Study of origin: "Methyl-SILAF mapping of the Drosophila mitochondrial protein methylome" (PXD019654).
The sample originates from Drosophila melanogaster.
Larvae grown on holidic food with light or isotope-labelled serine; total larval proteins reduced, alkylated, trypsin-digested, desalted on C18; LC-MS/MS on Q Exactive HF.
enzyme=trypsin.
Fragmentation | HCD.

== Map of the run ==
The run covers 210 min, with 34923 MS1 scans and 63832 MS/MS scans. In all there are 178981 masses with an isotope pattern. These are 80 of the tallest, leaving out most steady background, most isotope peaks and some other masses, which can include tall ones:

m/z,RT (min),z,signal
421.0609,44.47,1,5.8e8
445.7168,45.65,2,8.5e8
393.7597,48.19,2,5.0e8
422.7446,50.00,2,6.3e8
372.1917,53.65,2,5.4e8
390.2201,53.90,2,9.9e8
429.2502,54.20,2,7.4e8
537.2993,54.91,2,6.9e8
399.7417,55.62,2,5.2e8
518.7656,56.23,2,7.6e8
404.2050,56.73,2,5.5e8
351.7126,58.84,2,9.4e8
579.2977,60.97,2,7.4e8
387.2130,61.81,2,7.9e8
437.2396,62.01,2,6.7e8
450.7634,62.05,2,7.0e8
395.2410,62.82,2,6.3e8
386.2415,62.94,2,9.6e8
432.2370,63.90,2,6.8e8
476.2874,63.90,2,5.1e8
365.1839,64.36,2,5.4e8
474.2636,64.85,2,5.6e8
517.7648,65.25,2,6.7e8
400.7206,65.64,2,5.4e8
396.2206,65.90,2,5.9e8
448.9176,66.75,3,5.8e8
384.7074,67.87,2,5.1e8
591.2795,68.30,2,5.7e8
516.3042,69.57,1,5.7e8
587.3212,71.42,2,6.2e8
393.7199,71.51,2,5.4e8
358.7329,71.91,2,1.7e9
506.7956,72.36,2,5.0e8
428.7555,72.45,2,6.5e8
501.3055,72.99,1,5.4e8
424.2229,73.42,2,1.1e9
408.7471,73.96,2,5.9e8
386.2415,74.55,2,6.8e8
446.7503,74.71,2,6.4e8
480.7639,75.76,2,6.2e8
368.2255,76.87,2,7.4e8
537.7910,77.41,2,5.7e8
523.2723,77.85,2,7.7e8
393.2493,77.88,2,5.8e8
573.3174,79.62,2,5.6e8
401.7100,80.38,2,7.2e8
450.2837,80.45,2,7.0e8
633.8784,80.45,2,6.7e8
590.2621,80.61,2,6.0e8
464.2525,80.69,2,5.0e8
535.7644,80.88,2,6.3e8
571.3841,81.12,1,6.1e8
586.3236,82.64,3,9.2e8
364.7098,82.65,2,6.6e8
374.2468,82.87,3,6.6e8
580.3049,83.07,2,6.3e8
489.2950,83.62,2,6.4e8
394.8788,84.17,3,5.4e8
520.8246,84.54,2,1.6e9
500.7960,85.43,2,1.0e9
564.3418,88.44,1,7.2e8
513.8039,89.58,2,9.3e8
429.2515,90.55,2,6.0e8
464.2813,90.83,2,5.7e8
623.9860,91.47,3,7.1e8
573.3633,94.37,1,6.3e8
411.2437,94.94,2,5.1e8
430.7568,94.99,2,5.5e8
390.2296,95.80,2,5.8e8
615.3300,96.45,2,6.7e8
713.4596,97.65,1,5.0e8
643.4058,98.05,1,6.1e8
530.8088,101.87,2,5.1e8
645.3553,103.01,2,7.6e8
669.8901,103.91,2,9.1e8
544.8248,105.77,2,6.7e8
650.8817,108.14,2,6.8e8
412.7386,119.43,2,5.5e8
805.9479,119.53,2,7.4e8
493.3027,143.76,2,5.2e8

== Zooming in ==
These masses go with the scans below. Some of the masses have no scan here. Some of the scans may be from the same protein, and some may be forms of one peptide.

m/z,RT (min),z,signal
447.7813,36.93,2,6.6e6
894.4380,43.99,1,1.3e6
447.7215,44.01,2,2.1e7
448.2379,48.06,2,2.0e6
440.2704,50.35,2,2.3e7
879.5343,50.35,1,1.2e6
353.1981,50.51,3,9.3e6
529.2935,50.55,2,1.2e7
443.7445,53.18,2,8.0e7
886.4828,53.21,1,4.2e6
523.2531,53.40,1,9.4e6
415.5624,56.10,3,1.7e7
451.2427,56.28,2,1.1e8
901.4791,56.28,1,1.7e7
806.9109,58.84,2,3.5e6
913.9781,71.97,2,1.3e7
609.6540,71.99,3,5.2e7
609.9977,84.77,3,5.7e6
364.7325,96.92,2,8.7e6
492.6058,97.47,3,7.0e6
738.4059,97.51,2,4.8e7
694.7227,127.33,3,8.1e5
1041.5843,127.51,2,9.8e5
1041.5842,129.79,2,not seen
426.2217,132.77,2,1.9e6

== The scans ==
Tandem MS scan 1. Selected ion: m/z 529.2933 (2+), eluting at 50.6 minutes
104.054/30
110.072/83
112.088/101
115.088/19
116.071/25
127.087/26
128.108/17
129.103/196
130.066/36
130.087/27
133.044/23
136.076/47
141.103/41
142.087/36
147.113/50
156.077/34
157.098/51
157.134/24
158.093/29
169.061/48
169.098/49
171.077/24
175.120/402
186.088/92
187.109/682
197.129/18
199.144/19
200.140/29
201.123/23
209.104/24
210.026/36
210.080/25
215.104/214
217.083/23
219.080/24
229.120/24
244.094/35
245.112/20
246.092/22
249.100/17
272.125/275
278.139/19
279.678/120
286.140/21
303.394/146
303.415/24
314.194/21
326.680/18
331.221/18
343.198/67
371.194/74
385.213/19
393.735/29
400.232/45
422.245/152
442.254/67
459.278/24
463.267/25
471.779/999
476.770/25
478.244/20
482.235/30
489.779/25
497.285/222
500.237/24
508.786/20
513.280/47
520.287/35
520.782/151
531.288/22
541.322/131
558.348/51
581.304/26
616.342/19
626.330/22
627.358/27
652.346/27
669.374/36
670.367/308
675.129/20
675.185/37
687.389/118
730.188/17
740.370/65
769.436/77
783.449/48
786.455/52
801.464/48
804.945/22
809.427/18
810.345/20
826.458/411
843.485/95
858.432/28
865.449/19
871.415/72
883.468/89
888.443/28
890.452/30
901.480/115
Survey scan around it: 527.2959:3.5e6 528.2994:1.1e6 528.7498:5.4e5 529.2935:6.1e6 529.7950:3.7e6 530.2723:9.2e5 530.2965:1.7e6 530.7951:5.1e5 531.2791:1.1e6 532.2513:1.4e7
Potential peptides:
1. DVGVEVQRR | 99%
Annotated peaks:
y8(2+): 471.78
a2: 187.11
y7-17: 826.46
y1: 175.12
y5-17: 670.37
b3: 272.13
b2: 215.10
VG-28 internal: 129.10
y7(2+): 422.25
precursor-17(2+): 520.78
y4-17: 541.32
y4(2+): 279.68
y5: 687.39
imm(R-17): 112.09
y7: 843.49
b8: 883.47
y6-17: 769.44
b4: 371.19
y3-17: 442.25
a4: 343.20
y6: 786.46
VG internal: 157.10
y4: 558.35
EVQR internal: 513.28
precursor-18(2+): 520.29
y6(2+): 393.74
y1-17: 158.09
y8-17(2+): 463.27
y3: 459.28
VE internal: 229.12
b5: 500.24
VE-28 internal: 201.12
y2-17: 314.19
GVE internal: 286.14
b8-18: 865.45
y2: 331.22

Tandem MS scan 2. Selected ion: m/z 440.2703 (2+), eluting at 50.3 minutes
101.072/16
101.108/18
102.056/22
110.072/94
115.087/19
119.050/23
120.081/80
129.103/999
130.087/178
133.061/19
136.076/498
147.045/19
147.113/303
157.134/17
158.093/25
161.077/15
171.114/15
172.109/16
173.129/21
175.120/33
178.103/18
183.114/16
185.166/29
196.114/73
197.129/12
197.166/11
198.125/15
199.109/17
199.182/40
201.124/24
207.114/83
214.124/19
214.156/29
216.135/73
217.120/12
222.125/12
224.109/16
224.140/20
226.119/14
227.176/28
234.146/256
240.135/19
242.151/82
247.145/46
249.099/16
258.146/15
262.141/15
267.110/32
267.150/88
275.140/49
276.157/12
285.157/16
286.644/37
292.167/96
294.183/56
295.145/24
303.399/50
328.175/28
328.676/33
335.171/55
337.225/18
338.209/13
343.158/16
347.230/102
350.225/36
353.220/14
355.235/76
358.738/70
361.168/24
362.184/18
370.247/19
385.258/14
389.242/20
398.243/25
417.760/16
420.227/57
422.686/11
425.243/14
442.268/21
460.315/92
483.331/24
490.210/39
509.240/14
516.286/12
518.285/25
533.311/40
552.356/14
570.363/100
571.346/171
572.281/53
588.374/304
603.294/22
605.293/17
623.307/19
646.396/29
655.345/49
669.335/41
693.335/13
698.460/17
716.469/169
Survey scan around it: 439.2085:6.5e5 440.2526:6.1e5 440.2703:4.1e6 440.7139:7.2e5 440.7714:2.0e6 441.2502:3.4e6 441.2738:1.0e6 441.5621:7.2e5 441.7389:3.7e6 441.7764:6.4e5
Potential peptides:
1. YKQLISK | 99%
Annotated peaks:
y1-18: 129.10
imm(Y): 136.08
y5: 588.37
y1: 147.11
y2: 234.15
y1-17: 130.09
y5-17: 571.35
y6: 716.47
y3: 347.23
y5-18: 570.36
b2: 292.17
y4: 460.32
QL internal: 242.15
QLI internal: 355.24
y2-18: 216.14
y6(2+): 358.74
b3: 420.23
b2-17: 275.14
LI-28 internal: 199.18
b4: 533.31
y6-17(2+): 350.23
QL-28 internal: 214.16
b5: 646.40
LI internal: 227.18
IS internal: 201.12
KQLI internal: 483.33
IS-28 internal: 173.13
QLIS internal: 442.27
KQL internal: 370.25
imm(K): 101.11
y6-18: 698.46
IS-18 internal: 183.11
imm(Q): 101.07
b4-17: 516.29
y2-17: 217.12

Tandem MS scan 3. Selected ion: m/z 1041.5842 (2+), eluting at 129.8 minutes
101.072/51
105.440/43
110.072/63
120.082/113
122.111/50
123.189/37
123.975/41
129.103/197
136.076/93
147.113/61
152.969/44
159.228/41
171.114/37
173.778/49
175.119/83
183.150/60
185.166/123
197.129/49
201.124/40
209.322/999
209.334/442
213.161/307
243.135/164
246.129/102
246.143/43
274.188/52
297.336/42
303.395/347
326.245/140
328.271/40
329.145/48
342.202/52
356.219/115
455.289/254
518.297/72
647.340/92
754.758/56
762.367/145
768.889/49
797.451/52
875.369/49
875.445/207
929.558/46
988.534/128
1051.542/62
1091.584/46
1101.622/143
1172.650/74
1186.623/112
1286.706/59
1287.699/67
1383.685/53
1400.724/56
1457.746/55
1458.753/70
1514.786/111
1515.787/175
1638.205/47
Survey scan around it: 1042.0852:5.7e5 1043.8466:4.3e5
Potential peptides:
1. VILELGGNNALIIDESANVK | 99%
Annotated peaks:
b2: 213.16
b4: 455.29
y8: 875.45
y1-18: 129.10
y15 13C: 1515.79
y7: 762.37
y10: 1101.62
b3: 326.25
y9: 988.53
a2: 185.17
ILE internal: 356.22
y15: 1514.79
y6: 647.34
y11: 1172.65
y5: 518.30
y14 13C: 1458.75
y12 13C: 1287.70
y1: 147.11
y12: 1286.71
y13: 1400.72
y14: 1457.75
IID internal: 342.20

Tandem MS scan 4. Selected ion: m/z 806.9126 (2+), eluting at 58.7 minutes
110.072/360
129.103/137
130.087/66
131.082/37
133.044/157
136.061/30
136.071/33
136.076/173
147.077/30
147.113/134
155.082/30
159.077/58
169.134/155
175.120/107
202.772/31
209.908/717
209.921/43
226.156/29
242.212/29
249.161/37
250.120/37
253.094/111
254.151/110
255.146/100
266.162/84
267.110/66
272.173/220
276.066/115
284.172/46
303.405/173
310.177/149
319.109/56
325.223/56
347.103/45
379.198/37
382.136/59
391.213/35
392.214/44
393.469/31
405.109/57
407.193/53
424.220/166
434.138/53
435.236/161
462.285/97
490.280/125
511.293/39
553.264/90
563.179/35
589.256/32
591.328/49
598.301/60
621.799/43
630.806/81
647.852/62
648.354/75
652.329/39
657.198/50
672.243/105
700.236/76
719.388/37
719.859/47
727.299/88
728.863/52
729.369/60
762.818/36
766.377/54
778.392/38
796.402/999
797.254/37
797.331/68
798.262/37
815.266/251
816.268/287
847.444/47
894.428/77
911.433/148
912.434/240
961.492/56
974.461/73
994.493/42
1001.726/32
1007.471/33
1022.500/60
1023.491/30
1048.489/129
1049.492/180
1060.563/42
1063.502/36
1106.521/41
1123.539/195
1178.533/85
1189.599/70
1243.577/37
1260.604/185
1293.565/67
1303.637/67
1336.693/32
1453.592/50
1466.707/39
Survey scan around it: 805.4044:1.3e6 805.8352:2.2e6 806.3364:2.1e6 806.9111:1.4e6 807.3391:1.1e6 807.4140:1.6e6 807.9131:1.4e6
Potential peptides:
1. VGPVHTQQNVENYK | 99%
Annotated peaks:
imm(H): 110.07
y9: 1123.54
y10: 1260.60
imm(Y): 136.08
y3: 424.22
PVHT internal: 435.24
y2: 310.18
a2: 129.10
y1: 147.11
b5: 490.28
b3: 254.15
a5: 462.29
y4: 553.26
y10(2+): 630.81
y7: 894.43
b11: 1189.60
b12: 1303.64
y1-17: 130.09
y12(2+) 13C: 729.37
y8: 1022.50
b9: 961.49
y6: 766.38
y3-17: 407.19
y12(2+): 728.86
b6: 591.33
y12-18(2+): 719.86
b8: 847.44
y10-18(2+): 621.80
b10: 1060.56
y9-17: 1106.52
y5: 652.33
b13: 1466.71
b7: 719.39
y10-17: 1243.58
GPVH internal: 391.21
a3: 226.16

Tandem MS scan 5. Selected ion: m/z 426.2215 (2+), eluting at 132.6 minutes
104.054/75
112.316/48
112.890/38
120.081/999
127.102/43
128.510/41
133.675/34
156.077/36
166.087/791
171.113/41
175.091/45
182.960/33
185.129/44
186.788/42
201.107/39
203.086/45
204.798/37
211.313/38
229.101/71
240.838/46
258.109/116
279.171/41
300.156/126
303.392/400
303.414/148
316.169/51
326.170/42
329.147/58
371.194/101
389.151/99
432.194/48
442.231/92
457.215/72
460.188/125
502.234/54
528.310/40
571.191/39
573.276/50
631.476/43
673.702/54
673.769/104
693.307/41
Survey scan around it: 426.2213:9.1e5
Potential peptides:
1. MALDAALF | 98%
Annotated peaks:
imm(F): 120.08
y1: 166.09
ALD internal: 300.16
DAA internal: 258.11
ALDA internal: 371.19
imm(M): 104.05
b5: 502.23
b3: 316.17
b6: 573.28
b2: 203.09
a2: 175.09
AL internal: 185.13
y2: 279.17

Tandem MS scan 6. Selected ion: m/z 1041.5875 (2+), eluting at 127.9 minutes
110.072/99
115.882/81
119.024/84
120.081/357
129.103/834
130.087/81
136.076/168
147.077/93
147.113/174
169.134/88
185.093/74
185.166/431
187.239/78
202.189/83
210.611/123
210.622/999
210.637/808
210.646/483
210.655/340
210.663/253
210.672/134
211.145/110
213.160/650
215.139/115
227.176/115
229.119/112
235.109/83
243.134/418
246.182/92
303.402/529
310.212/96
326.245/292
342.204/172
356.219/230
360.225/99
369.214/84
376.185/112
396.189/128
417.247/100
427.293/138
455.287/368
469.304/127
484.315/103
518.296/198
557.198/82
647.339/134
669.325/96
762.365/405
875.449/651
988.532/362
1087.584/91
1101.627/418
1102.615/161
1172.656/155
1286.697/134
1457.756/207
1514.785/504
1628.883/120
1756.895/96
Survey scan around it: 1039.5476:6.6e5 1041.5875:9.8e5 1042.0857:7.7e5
The same precursor as scan 3, but 2 min earlier. Shared peaks include scan 3's y7, y8, y9, y10, y11, y12, y14 and y15.
Potential peptides:
1. VILELGGNNALIIDESANVK | 90%
Annotated peaks:
y1-18: 129.10
y8: 875.45
b2: 213.16
y15: 1514.79
a2: 185.17
y10: 1101.63
y7: 762.37
b4: 455.29
y9: 988.53
b3: 326.25
ILE internal: 356.22
y14: 1457.76
y5: 518.30
y1: 147.11
IID internal: 342.20
y11: 1172.66
a4: 427.29
y6: 647.34
y12: 1286.70
ILEL internal: 469.30
y3: 360.23
y2: 246.18
y1-17: 130.09

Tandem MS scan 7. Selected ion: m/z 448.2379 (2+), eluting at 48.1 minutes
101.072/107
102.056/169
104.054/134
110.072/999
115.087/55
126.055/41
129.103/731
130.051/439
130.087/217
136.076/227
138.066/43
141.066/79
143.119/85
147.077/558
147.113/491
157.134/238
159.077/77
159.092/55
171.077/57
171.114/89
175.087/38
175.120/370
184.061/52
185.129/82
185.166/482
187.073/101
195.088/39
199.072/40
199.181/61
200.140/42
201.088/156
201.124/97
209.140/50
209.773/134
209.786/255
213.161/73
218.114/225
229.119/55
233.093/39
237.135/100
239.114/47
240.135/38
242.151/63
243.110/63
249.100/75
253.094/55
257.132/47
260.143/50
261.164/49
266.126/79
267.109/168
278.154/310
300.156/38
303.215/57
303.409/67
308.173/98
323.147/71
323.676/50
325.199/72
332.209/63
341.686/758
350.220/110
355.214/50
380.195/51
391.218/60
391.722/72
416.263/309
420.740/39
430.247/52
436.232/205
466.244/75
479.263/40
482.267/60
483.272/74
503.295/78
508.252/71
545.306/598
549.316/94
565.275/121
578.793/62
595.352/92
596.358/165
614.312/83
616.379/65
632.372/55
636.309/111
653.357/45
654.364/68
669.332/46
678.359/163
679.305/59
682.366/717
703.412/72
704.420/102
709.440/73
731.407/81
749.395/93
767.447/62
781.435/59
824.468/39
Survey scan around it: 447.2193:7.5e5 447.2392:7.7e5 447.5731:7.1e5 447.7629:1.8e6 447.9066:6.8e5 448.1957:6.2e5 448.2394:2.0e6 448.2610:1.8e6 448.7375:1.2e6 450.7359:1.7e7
Potential peptides:
1. IGHQLEAQ | 98%
Annotated peaks:
imm(H): 110.07
y1: 147.08
y1-17: 130.05
y2: 218.11
b4: 436.23
imm(E): 102.06
b6: 678.36
y2-17: 201.09
imm(Q): 101.07
b3: 308.17
b5: 549.32
b7: 749.40
b2: 171.11
a2: 143.12
HQLE internal: 508.25
GHQ internal: 323.15

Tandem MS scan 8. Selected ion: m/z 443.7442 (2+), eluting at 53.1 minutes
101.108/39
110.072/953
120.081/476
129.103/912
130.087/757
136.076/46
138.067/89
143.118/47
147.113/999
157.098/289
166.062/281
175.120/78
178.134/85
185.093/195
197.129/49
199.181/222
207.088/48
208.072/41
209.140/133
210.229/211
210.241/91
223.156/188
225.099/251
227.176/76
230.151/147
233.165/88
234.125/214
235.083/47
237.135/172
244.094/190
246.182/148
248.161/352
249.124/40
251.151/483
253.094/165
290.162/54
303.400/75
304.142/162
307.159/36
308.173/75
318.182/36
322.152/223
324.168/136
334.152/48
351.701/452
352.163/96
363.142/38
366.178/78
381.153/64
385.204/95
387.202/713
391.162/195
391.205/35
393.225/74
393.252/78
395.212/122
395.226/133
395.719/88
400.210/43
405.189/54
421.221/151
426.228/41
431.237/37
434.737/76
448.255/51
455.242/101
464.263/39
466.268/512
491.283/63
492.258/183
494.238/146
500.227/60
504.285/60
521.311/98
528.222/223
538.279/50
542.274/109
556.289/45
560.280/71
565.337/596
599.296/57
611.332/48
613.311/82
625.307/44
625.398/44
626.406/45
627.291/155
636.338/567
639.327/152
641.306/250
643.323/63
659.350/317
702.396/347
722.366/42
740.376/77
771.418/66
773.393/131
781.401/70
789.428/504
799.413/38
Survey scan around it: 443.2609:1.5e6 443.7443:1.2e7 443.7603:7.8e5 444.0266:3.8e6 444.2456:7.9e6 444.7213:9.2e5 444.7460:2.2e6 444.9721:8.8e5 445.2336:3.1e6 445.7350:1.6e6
Potential peptides:
1. LHDQFVK | 99%
Annotated peaks:
y1: 147.11
imm(H): 110.07
y1-18: 129.10
y1-17: 130.09
y6(2+): 387.20
y5: 636.34
b2: 251.15
imm(F): 120.08
b5: 641.31
HDQF internal: 528.22
DQF internal: 391.16
a2: 223.16
y2: 246.18
b4: 494.24
y6: 773.39
y4: 521.31
a5: 613.31
y3: 393.25
b3: 366.18
b6: 740.38
precursor-18(2+): 434.74
HDQ internal: 381.15
y4-17: 504.29
b6-18: 722.37
imm(K): 101.11

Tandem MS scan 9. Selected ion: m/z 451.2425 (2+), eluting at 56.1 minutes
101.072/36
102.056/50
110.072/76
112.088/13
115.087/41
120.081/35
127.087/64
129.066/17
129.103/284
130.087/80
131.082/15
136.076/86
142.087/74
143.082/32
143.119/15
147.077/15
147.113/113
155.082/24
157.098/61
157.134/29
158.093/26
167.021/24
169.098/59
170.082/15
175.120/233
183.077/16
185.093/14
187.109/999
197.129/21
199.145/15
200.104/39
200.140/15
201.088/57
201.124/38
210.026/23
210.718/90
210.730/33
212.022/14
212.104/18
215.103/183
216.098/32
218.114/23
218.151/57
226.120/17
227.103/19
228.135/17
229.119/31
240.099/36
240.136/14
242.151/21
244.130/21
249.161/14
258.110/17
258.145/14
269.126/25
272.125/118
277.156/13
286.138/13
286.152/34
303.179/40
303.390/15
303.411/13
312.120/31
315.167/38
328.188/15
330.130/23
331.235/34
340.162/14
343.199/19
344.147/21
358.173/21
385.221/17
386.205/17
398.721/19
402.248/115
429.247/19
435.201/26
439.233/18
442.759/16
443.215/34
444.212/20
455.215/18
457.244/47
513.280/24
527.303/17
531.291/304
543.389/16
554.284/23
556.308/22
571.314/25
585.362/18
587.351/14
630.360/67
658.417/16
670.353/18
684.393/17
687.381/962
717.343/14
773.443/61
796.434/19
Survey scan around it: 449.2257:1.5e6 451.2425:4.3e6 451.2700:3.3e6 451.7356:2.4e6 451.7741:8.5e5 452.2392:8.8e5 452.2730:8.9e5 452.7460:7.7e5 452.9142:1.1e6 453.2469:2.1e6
Compared with scan 1, the neutral mass is about 156.10 Da lighter. Shared peaks include scan 1's b2, b3 and y1. Moved by the same mass: that scan's y3 to 303.18 (y2 here), y4 to 402.25 (y3 here), y5 to 531.29 (y4 here), y6 to 630.36 (y5 here), y7 to 687.38 (y6 here).
Potential peptides:
1. DVGVEVQR | 99%
Annotated peaks:
a2: 187.11
y6: 687.38
y4: 531.29
VG-28 internal: 129.10
y1: 175.12
b2: 215.10
b3: 272.13
y3: 402.25
y5: 630.36
VG internal: 157.10
imm(E): 102.06
y2: 303.18
VE-28 internal: 201.12
imm(Q): 101.07
y2-17: 286.15
VE internal: 229.12
y1-17: 158.09
y4-18: 513.28
a3: 244.13
y6-17: 670.35
y3-17: 385.22
VQ internal: 228.14
VQ-28 internal: 200.14
VEV internal: 328.19
imm(R-17): 112.09

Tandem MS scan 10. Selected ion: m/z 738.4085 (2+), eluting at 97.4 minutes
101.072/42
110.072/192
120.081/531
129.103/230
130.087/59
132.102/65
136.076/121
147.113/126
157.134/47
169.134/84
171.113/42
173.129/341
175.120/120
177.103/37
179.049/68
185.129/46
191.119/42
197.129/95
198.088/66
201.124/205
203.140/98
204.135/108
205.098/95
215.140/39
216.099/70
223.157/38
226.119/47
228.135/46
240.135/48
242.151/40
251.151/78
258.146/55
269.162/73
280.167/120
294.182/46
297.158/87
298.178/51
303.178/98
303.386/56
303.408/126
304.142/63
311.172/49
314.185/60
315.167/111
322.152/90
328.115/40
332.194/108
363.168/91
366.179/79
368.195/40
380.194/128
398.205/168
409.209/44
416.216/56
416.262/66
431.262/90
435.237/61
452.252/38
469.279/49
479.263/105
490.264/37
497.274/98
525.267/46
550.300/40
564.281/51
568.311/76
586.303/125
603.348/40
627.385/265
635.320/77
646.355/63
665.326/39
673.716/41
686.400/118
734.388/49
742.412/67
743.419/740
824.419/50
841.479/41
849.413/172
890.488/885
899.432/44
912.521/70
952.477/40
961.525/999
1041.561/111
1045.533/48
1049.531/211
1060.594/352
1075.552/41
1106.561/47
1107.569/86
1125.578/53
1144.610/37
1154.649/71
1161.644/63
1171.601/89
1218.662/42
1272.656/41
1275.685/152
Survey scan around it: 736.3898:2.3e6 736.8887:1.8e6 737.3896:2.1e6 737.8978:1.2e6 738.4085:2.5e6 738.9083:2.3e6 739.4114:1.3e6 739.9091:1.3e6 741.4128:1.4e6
Potential peptides:
1. SLGGTVAFGGNVIQR | 99%
Annotated peaks:
y9: 961.53
y8: 890.49
y7: 743.42
imm(F): 120.08
y10: 1060.59
a2: 173.13
b2: 201.12
b5-18: 398.21
y13: 1275.69
y1: 175.12
y6: 686.40
b4: 315.17
y2: 303.18
b6-18: 497.27
FG internal: 205.10
b4-18: 297.16
b7-18: 568.31
GGT internal: 216.10
GGT-18 internal: 198.09
y3: 416.26
y11: 1161.64
b5: 416.22
b3: 258.15
b3-18: 240.14
LGG internal: 228.14
imm(Q): 101.07
LG internal: 171.11
y12: 1218.66
IQ internal: 242.15
y11-17: 1144.61
FG-28 internal: 177.10

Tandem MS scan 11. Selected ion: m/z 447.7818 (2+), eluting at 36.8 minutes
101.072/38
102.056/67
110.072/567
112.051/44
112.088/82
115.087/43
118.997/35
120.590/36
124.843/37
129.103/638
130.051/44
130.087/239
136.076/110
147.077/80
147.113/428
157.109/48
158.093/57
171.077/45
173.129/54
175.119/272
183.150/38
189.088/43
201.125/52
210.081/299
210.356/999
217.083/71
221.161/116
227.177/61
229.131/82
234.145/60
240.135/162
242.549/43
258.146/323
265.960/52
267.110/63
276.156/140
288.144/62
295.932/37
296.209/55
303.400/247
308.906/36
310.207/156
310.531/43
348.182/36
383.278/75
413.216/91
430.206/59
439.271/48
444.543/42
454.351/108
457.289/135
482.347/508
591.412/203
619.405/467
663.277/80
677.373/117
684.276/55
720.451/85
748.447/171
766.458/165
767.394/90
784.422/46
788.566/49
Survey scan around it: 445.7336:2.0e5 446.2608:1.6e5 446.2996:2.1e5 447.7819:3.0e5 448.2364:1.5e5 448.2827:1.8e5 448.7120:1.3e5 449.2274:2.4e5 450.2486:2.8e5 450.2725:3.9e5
Potential peptides:
1. RIIVHEK | 90%
Annotated peaks:
y1-18: 129.10
imm(H): 110.07
b4: 482.35
b5: 619.41
y1: 147.11
y2-18: 258.15
y1-17: 130.09
a5: 591.41
b6: 748.45
b5(2+): 310.21
y2: 276.16
a4: 454.35
y3: 413.22
a6: 720.45
imm(R-17): 112.09
b3: 383.28
imm(E): 102.06
precursor-17(2+): 439.27

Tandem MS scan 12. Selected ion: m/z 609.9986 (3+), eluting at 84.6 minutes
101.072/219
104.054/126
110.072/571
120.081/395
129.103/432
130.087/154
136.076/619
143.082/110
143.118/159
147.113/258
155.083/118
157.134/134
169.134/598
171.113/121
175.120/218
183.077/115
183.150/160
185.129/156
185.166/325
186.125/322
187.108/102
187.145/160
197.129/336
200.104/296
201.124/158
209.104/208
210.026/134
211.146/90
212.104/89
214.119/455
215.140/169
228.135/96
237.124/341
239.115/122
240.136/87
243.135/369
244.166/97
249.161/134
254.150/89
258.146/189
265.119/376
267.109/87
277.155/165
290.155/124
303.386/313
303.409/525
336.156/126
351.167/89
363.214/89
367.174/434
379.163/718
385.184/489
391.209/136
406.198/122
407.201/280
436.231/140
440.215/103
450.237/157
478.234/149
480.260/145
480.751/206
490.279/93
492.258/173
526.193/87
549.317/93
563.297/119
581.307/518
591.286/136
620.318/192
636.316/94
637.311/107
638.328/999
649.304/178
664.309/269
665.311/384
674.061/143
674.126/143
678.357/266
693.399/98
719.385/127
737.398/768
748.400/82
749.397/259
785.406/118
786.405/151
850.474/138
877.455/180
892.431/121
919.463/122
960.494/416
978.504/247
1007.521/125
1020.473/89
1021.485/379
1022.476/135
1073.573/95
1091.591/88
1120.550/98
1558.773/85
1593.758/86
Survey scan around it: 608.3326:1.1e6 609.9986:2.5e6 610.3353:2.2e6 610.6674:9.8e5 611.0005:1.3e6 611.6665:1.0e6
Compared with scan 7, the neutral mass is about 932.51 Da heavier. The peaks in common include scan 7's b2, b4, b5, b6 and b7.
Potential peptides:
1. IGHQLEAQTLVGPVHTQ | 99%
Annotated peaks:
y6: 638.33
y7: 737.40
imm(H): 110.07
y5: 581.31
y3: 385.18
y3-18: 367.17
b9-18: 960.49
b6: 678.36
b7: 749.40
b9: 978.50
imm(Q): 101.07
b9-18(2+): 480.75
y6-18: 620.32
b8: 877.46
a2: 143.12
b4: 436.23
y8: 850.47
GPVH internal: 391.21
y7-18: 719.39
b2: 171.11
y5-18: 563.30
b10-18: 1073.57
b5: 549.32
VGP internal: 254.15
b10: 1091.59

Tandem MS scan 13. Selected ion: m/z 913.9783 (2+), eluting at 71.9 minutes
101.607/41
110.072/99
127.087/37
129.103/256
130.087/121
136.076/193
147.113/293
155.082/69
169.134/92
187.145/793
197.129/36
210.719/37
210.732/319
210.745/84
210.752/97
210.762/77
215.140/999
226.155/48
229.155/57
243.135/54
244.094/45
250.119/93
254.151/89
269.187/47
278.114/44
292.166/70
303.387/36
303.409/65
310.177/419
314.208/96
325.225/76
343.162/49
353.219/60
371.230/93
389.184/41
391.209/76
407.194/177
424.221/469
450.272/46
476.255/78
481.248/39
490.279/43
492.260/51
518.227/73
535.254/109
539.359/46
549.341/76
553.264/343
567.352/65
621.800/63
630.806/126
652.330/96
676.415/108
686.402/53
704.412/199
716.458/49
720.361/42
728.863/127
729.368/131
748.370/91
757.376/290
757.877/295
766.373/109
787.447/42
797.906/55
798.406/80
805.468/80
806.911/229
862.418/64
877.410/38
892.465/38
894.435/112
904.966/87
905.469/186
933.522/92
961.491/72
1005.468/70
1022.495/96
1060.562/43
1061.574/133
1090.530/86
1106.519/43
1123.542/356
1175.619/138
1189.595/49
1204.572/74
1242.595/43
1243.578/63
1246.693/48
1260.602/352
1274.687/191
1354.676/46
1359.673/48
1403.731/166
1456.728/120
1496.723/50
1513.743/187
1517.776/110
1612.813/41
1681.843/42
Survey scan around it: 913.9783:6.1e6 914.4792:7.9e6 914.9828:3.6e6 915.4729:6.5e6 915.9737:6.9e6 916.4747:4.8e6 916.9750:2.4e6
Against scan 4, this peptide measures about 214.13 Da heavier. Recurring here: that scan's y5, y6, y7, y8, y9, y10, y10(2+) and y12(2+). Shifted by that mass: that scan's b5 to 704.41 (b7 here), b6 to 805.47 (b8 here), b7 to 933.52 (b9 here), b8 to 1061.57 (b10 here), b9 to 1175.62 (b11 here).
Potential peptides:
1. TLVGPVHTQQNVENYK | 99%
Annotated peaks:
b2: 215.14
a2: 187.15
y3: 424.22
y2: 310.18
y9: 1123.54
y10: 1260.60
y4: 553.26
y13(2+) 13C: 757.88
y1: 147.11
y13(2+): 757.38
y1-18: 129.10
y14(2+): 806.91
b7: 704.41
imm(Y): 136.08
b12: 1274.69
y13: 1513.74
precursor-17(2+): 905.47
y3-17: 407.19
b13: 1403.73
b11: 1175.62
b10: 1061.57
y12(2+) 13C: 729.37
y12(2+): 728.86
y10(2+): 630.81
y1-17: 130.09
y12: 1456.73
y7: 894.44
b14: 1517.78
y6: 766.37
y4-18: 535.25
a7: 676.42
imm(H): 110.07
y5: 652.33
y8: 1022.50
b3: 314.21
NY-28 internal: 250.12
b4: 371.23
b9: 933.52
y6-18: 748.37
VGP internal: 254.15
precursor-18(2+): 904.97
b8: 805.47
y14-18(2+) 13C: 798.41
b6-18: 549.34
GPVH internal: 391.21
y2-18: 292.17
y8-17: 1005.47
GP internal: 155.08
b6: 567.35
y10-17: 1243.58
y10-18(2+): 621.80
b4-18: 353.22
y14-18(2+): 797.91
b7-18: 686.40
y13-17: 1496.72
NVE internal: 343.16
y11: 1359.67
a12: 1246.69
b5-18: 450.27
a6: 539.36
EN internal: 244.09
NY internal: 278.11
y10-18: 1242.60
y9-17: 1106.52
b8-18: 787.45
y14: 1612.81
y7-17: 877.41
GP-28 internal: 127.09
b2-18: 197.13

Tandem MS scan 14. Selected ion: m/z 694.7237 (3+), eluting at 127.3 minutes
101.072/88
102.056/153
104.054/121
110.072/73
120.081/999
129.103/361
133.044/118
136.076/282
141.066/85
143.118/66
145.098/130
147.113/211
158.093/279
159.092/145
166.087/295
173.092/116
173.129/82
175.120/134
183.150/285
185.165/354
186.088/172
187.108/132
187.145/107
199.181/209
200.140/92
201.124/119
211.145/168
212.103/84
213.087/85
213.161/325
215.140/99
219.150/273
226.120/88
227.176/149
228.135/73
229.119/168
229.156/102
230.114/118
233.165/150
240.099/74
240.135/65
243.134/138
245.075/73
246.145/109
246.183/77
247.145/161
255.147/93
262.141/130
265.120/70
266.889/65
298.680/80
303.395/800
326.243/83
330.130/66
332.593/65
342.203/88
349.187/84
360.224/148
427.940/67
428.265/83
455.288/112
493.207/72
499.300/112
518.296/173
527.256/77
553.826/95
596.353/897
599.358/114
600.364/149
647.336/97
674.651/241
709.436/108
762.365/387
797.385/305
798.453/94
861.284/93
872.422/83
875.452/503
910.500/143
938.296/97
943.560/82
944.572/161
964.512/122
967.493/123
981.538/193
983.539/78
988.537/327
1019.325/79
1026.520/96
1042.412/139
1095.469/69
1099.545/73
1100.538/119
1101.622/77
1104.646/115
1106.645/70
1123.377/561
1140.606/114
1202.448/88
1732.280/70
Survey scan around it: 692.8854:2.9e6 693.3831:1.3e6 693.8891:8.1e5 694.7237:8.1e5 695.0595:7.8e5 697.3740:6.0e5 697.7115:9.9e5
The same neutral mass as scan 3, at another charge, but 2 min earlier. The peaks in common include scan 3's b4, y1, y5, y6, y7, y8, y9 and y10.
Potential peptides:
1. VILELGGNNALIIDESANVK | 99%
Annotated peaks:
y8: 875.45
y7: 762.37
y1-18: 129.10
a2: 185.17
y9: 988.54
b2: 213.16
y1: 147.11
b10: 981.54
y5: 518.30
imm(E): 102.06
y3: 360.22
b9: 910.50
b10-17: 964.51
b4: 455.29
y2-17: 229.16
y6: 647.34
IID internal: 342.20
b3: 326.24
y19-17(2+): 983.54
y2: 246.18
y10: 1101.62
LGG internal: 228.14

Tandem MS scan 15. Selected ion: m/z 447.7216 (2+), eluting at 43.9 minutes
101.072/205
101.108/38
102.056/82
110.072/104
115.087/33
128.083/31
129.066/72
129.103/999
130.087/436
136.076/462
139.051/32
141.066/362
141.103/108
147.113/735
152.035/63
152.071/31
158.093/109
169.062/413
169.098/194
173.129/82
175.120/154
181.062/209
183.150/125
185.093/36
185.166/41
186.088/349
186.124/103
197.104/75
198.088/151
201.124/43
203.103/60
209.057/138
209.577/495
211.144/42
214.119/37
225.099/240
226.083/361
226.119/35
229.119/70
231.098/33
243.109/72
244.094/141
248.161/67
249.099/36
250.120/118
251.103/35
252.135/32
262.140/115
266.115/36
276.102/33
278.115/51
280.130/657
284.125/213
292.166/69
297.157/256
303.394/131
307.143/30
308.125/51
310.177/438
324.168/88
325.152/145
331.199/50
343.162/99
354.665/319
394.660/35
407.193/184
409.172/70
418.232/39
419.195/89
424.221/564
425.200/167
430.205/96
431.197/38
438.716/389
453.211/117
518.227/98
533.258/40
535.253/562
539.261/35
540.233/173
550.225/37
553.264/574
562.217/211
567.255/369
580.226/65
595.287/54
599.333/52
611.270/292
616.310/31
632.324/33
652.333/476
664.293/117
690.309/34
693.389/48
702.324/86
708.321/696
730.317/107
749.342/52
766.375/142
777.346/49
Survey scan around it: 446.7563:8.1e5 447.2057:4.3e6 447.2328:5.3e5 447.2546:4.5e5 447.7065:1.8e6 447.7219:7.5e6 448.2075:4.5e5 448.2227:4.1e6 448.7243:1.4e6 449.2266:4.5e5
Compared with scan 4, the neutral mass is about 718.38 Da lighter. Shared peaks include scan 4's y1, y2, y3, y4, y5 and y6. Moved by the same mass: scan 4's b9 to 243.11 (b2 here).
Potential peptides:
1. QNVENYK | 99%
Annotated peaks:
y1-18: 129.10
y1: 147.11
y4: 553.26
y3: 424.22
y4-18: 535.25
y5: 652.33
imm(Y): 136.08
y2: 310.18
y1-17: 130.09
precursor-18(2+): 438.72
b5-18: 567.26
b2-17: 226.08
b2-18: 225.10
a1: 101.07
y3-17: 407.19
b3-17: 325.15
y6: 766.38
b4-18: 453.21
b6-18: 730.32
NVE internal: 343.16
b3-18: 324.17
imm(E): 102.06
b2: 243.11
y2-18: 292.17
y6-17: 749.34
imm(K): 101.11

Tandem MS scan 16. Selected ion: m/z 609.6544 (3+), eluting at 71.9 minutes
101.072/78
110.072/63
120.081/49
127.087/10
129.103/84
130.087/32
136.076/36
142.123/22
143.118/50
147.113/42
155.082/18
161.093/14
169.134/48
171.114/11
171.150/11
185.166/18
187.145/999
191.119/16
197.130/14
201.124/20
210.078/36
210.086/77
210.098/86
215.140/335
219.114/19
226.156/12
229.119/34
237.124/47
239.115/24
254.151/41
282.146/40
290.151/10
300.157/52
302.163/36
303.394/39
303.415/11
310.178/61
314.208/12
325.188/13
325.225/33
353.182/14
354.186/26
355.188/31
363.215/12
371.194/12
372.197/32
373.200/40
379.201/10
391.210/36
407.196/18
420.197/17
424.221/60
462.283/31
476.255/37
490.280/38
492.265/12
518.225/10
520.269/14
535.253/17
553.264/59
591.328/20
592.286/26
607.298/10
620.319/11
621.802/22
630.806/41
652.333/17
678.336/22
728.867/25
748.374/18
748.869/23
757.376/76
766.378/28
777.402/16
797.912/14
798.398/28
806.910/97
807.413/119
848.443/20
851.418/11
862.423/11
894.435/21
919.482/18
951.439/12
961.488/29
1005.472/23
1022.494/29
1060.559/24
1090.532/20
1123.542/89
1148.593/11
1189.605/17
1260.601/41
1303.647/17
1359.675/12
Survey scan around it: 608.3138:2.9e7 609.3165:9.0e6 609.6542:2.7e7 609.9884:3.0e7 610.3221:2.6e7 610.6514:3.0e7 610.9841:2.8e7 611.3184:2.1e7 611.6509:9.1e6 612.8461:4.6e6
Same neutral mass as scan 13, in a different charge state and at about the same time. Recurring here: scan 13's y8, y9, y10, y10(2+), y11, y12(2+), y13(2+) and y14(2+).
Potential peptides:
1. TLVGPVHTQQNVENYK | 99%
Annotated peaks:
a2: 187.15
b2: 215.14
y14(2+) 13C: 807.41
y14(2+): 806.91
y9: 1123.54
y1-18: 129.10
imm(Q): 101.07
y13(2+): 757.38
imm(H): 110.07
y2: 310.18
y3: 424.22
y4: 553.26
y1: 147.11
y10: 1260.60
VGP internal: 254.15
y10(2+): 630.81
GPVH internal: 391.21
imm(Y): 136.08
VE internal: 229.12
y1-17: 130.09
y8: 1022.49
y14-17(2+): 798.40
y6: 766.38
y12(2+): 728.87
HT internal: 239.12
y8-17: 1005.47
y13-17(2+): 748.87
y10-18(2+): 621.80
y7: 894.44
VE-28 internal: 201.12
y3-17: 407.20
GP internal: 155.08
y5: 652.33
y4-18: 535.25
y14-18(2+): 797.91
b2-18: 197.13
y11: 1359.68
b3: 314.21
GP-28 internal: 127.09

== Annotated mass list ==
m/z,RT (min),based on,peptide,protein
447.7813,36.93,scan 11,RIIVHEK,Aldh7A1
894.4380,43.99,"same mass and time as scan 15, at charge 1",QNVENYK,Aldh7A1
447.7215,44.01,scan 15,QNVENYK,Aldh7A1
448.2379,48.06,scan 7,IGHQLEAQ,Aldh7A1
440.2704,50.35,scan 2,YKQLISK,Aldh7A1
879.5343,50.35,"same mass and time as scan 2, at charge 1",YKQLISK,Aldh7A1
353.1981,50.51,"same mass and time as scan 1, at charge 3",DVGVEVQRR,Aldh7A1
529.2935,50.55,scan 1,DVGVEVQRR,Aldh7A1
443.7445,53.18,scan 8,LHDQFVK,Aldh7A1
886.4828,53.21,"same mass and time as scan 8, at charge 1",LHDQFVK,Aldh7A1
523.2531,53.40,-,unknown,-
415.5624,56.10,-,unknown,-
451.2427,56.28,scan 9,DVGVEVQR,Aldh7A1
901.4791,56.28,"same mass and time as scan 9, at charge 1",DVGVEVQR,Aldh7A1
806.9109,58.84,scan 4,VGPVHTQQNVENYK,Aldh7A1
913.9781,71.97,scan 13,TLVGPVHTQQNVENYK,Aldh7A1
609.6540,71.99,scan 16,TLVGPVHTQQNVENYK,Aldh7A1
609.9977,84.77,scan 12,IGHQLEAQTLVGPVHTQ,Aldh7A1
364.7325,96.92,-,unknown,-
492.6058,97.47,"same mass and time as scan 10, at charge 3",SLGGTVAFGGNVIQR,Aldh7A1
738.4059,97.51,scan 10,SLGGTVAFGGNVIQR,Aldh7A1
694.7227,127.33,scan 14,VILELGGNNALIIDESANVK,Aldh7A1
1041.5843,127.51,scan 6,VILELGGNNALIIDESANVK,Aldh7A1
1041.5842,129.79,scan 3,VILELGGNNALIIDESANVK,Aldh7A1
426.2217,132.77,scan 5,MALDAALF,Aldh7A1

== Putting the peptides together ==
- Scans 1, 2, 3, 4, 5, 6, 7, 8, 9, 10, 11, 12, 13, 14, 15 and 16: 13 peptides of aldehyde dehydrogenase (NAD(+)) (Aldh7A1, Q8SXQ1). These scans cover residues 278-286, 290-317, 332-345, 351-381 and 389-403 of its 540 residues.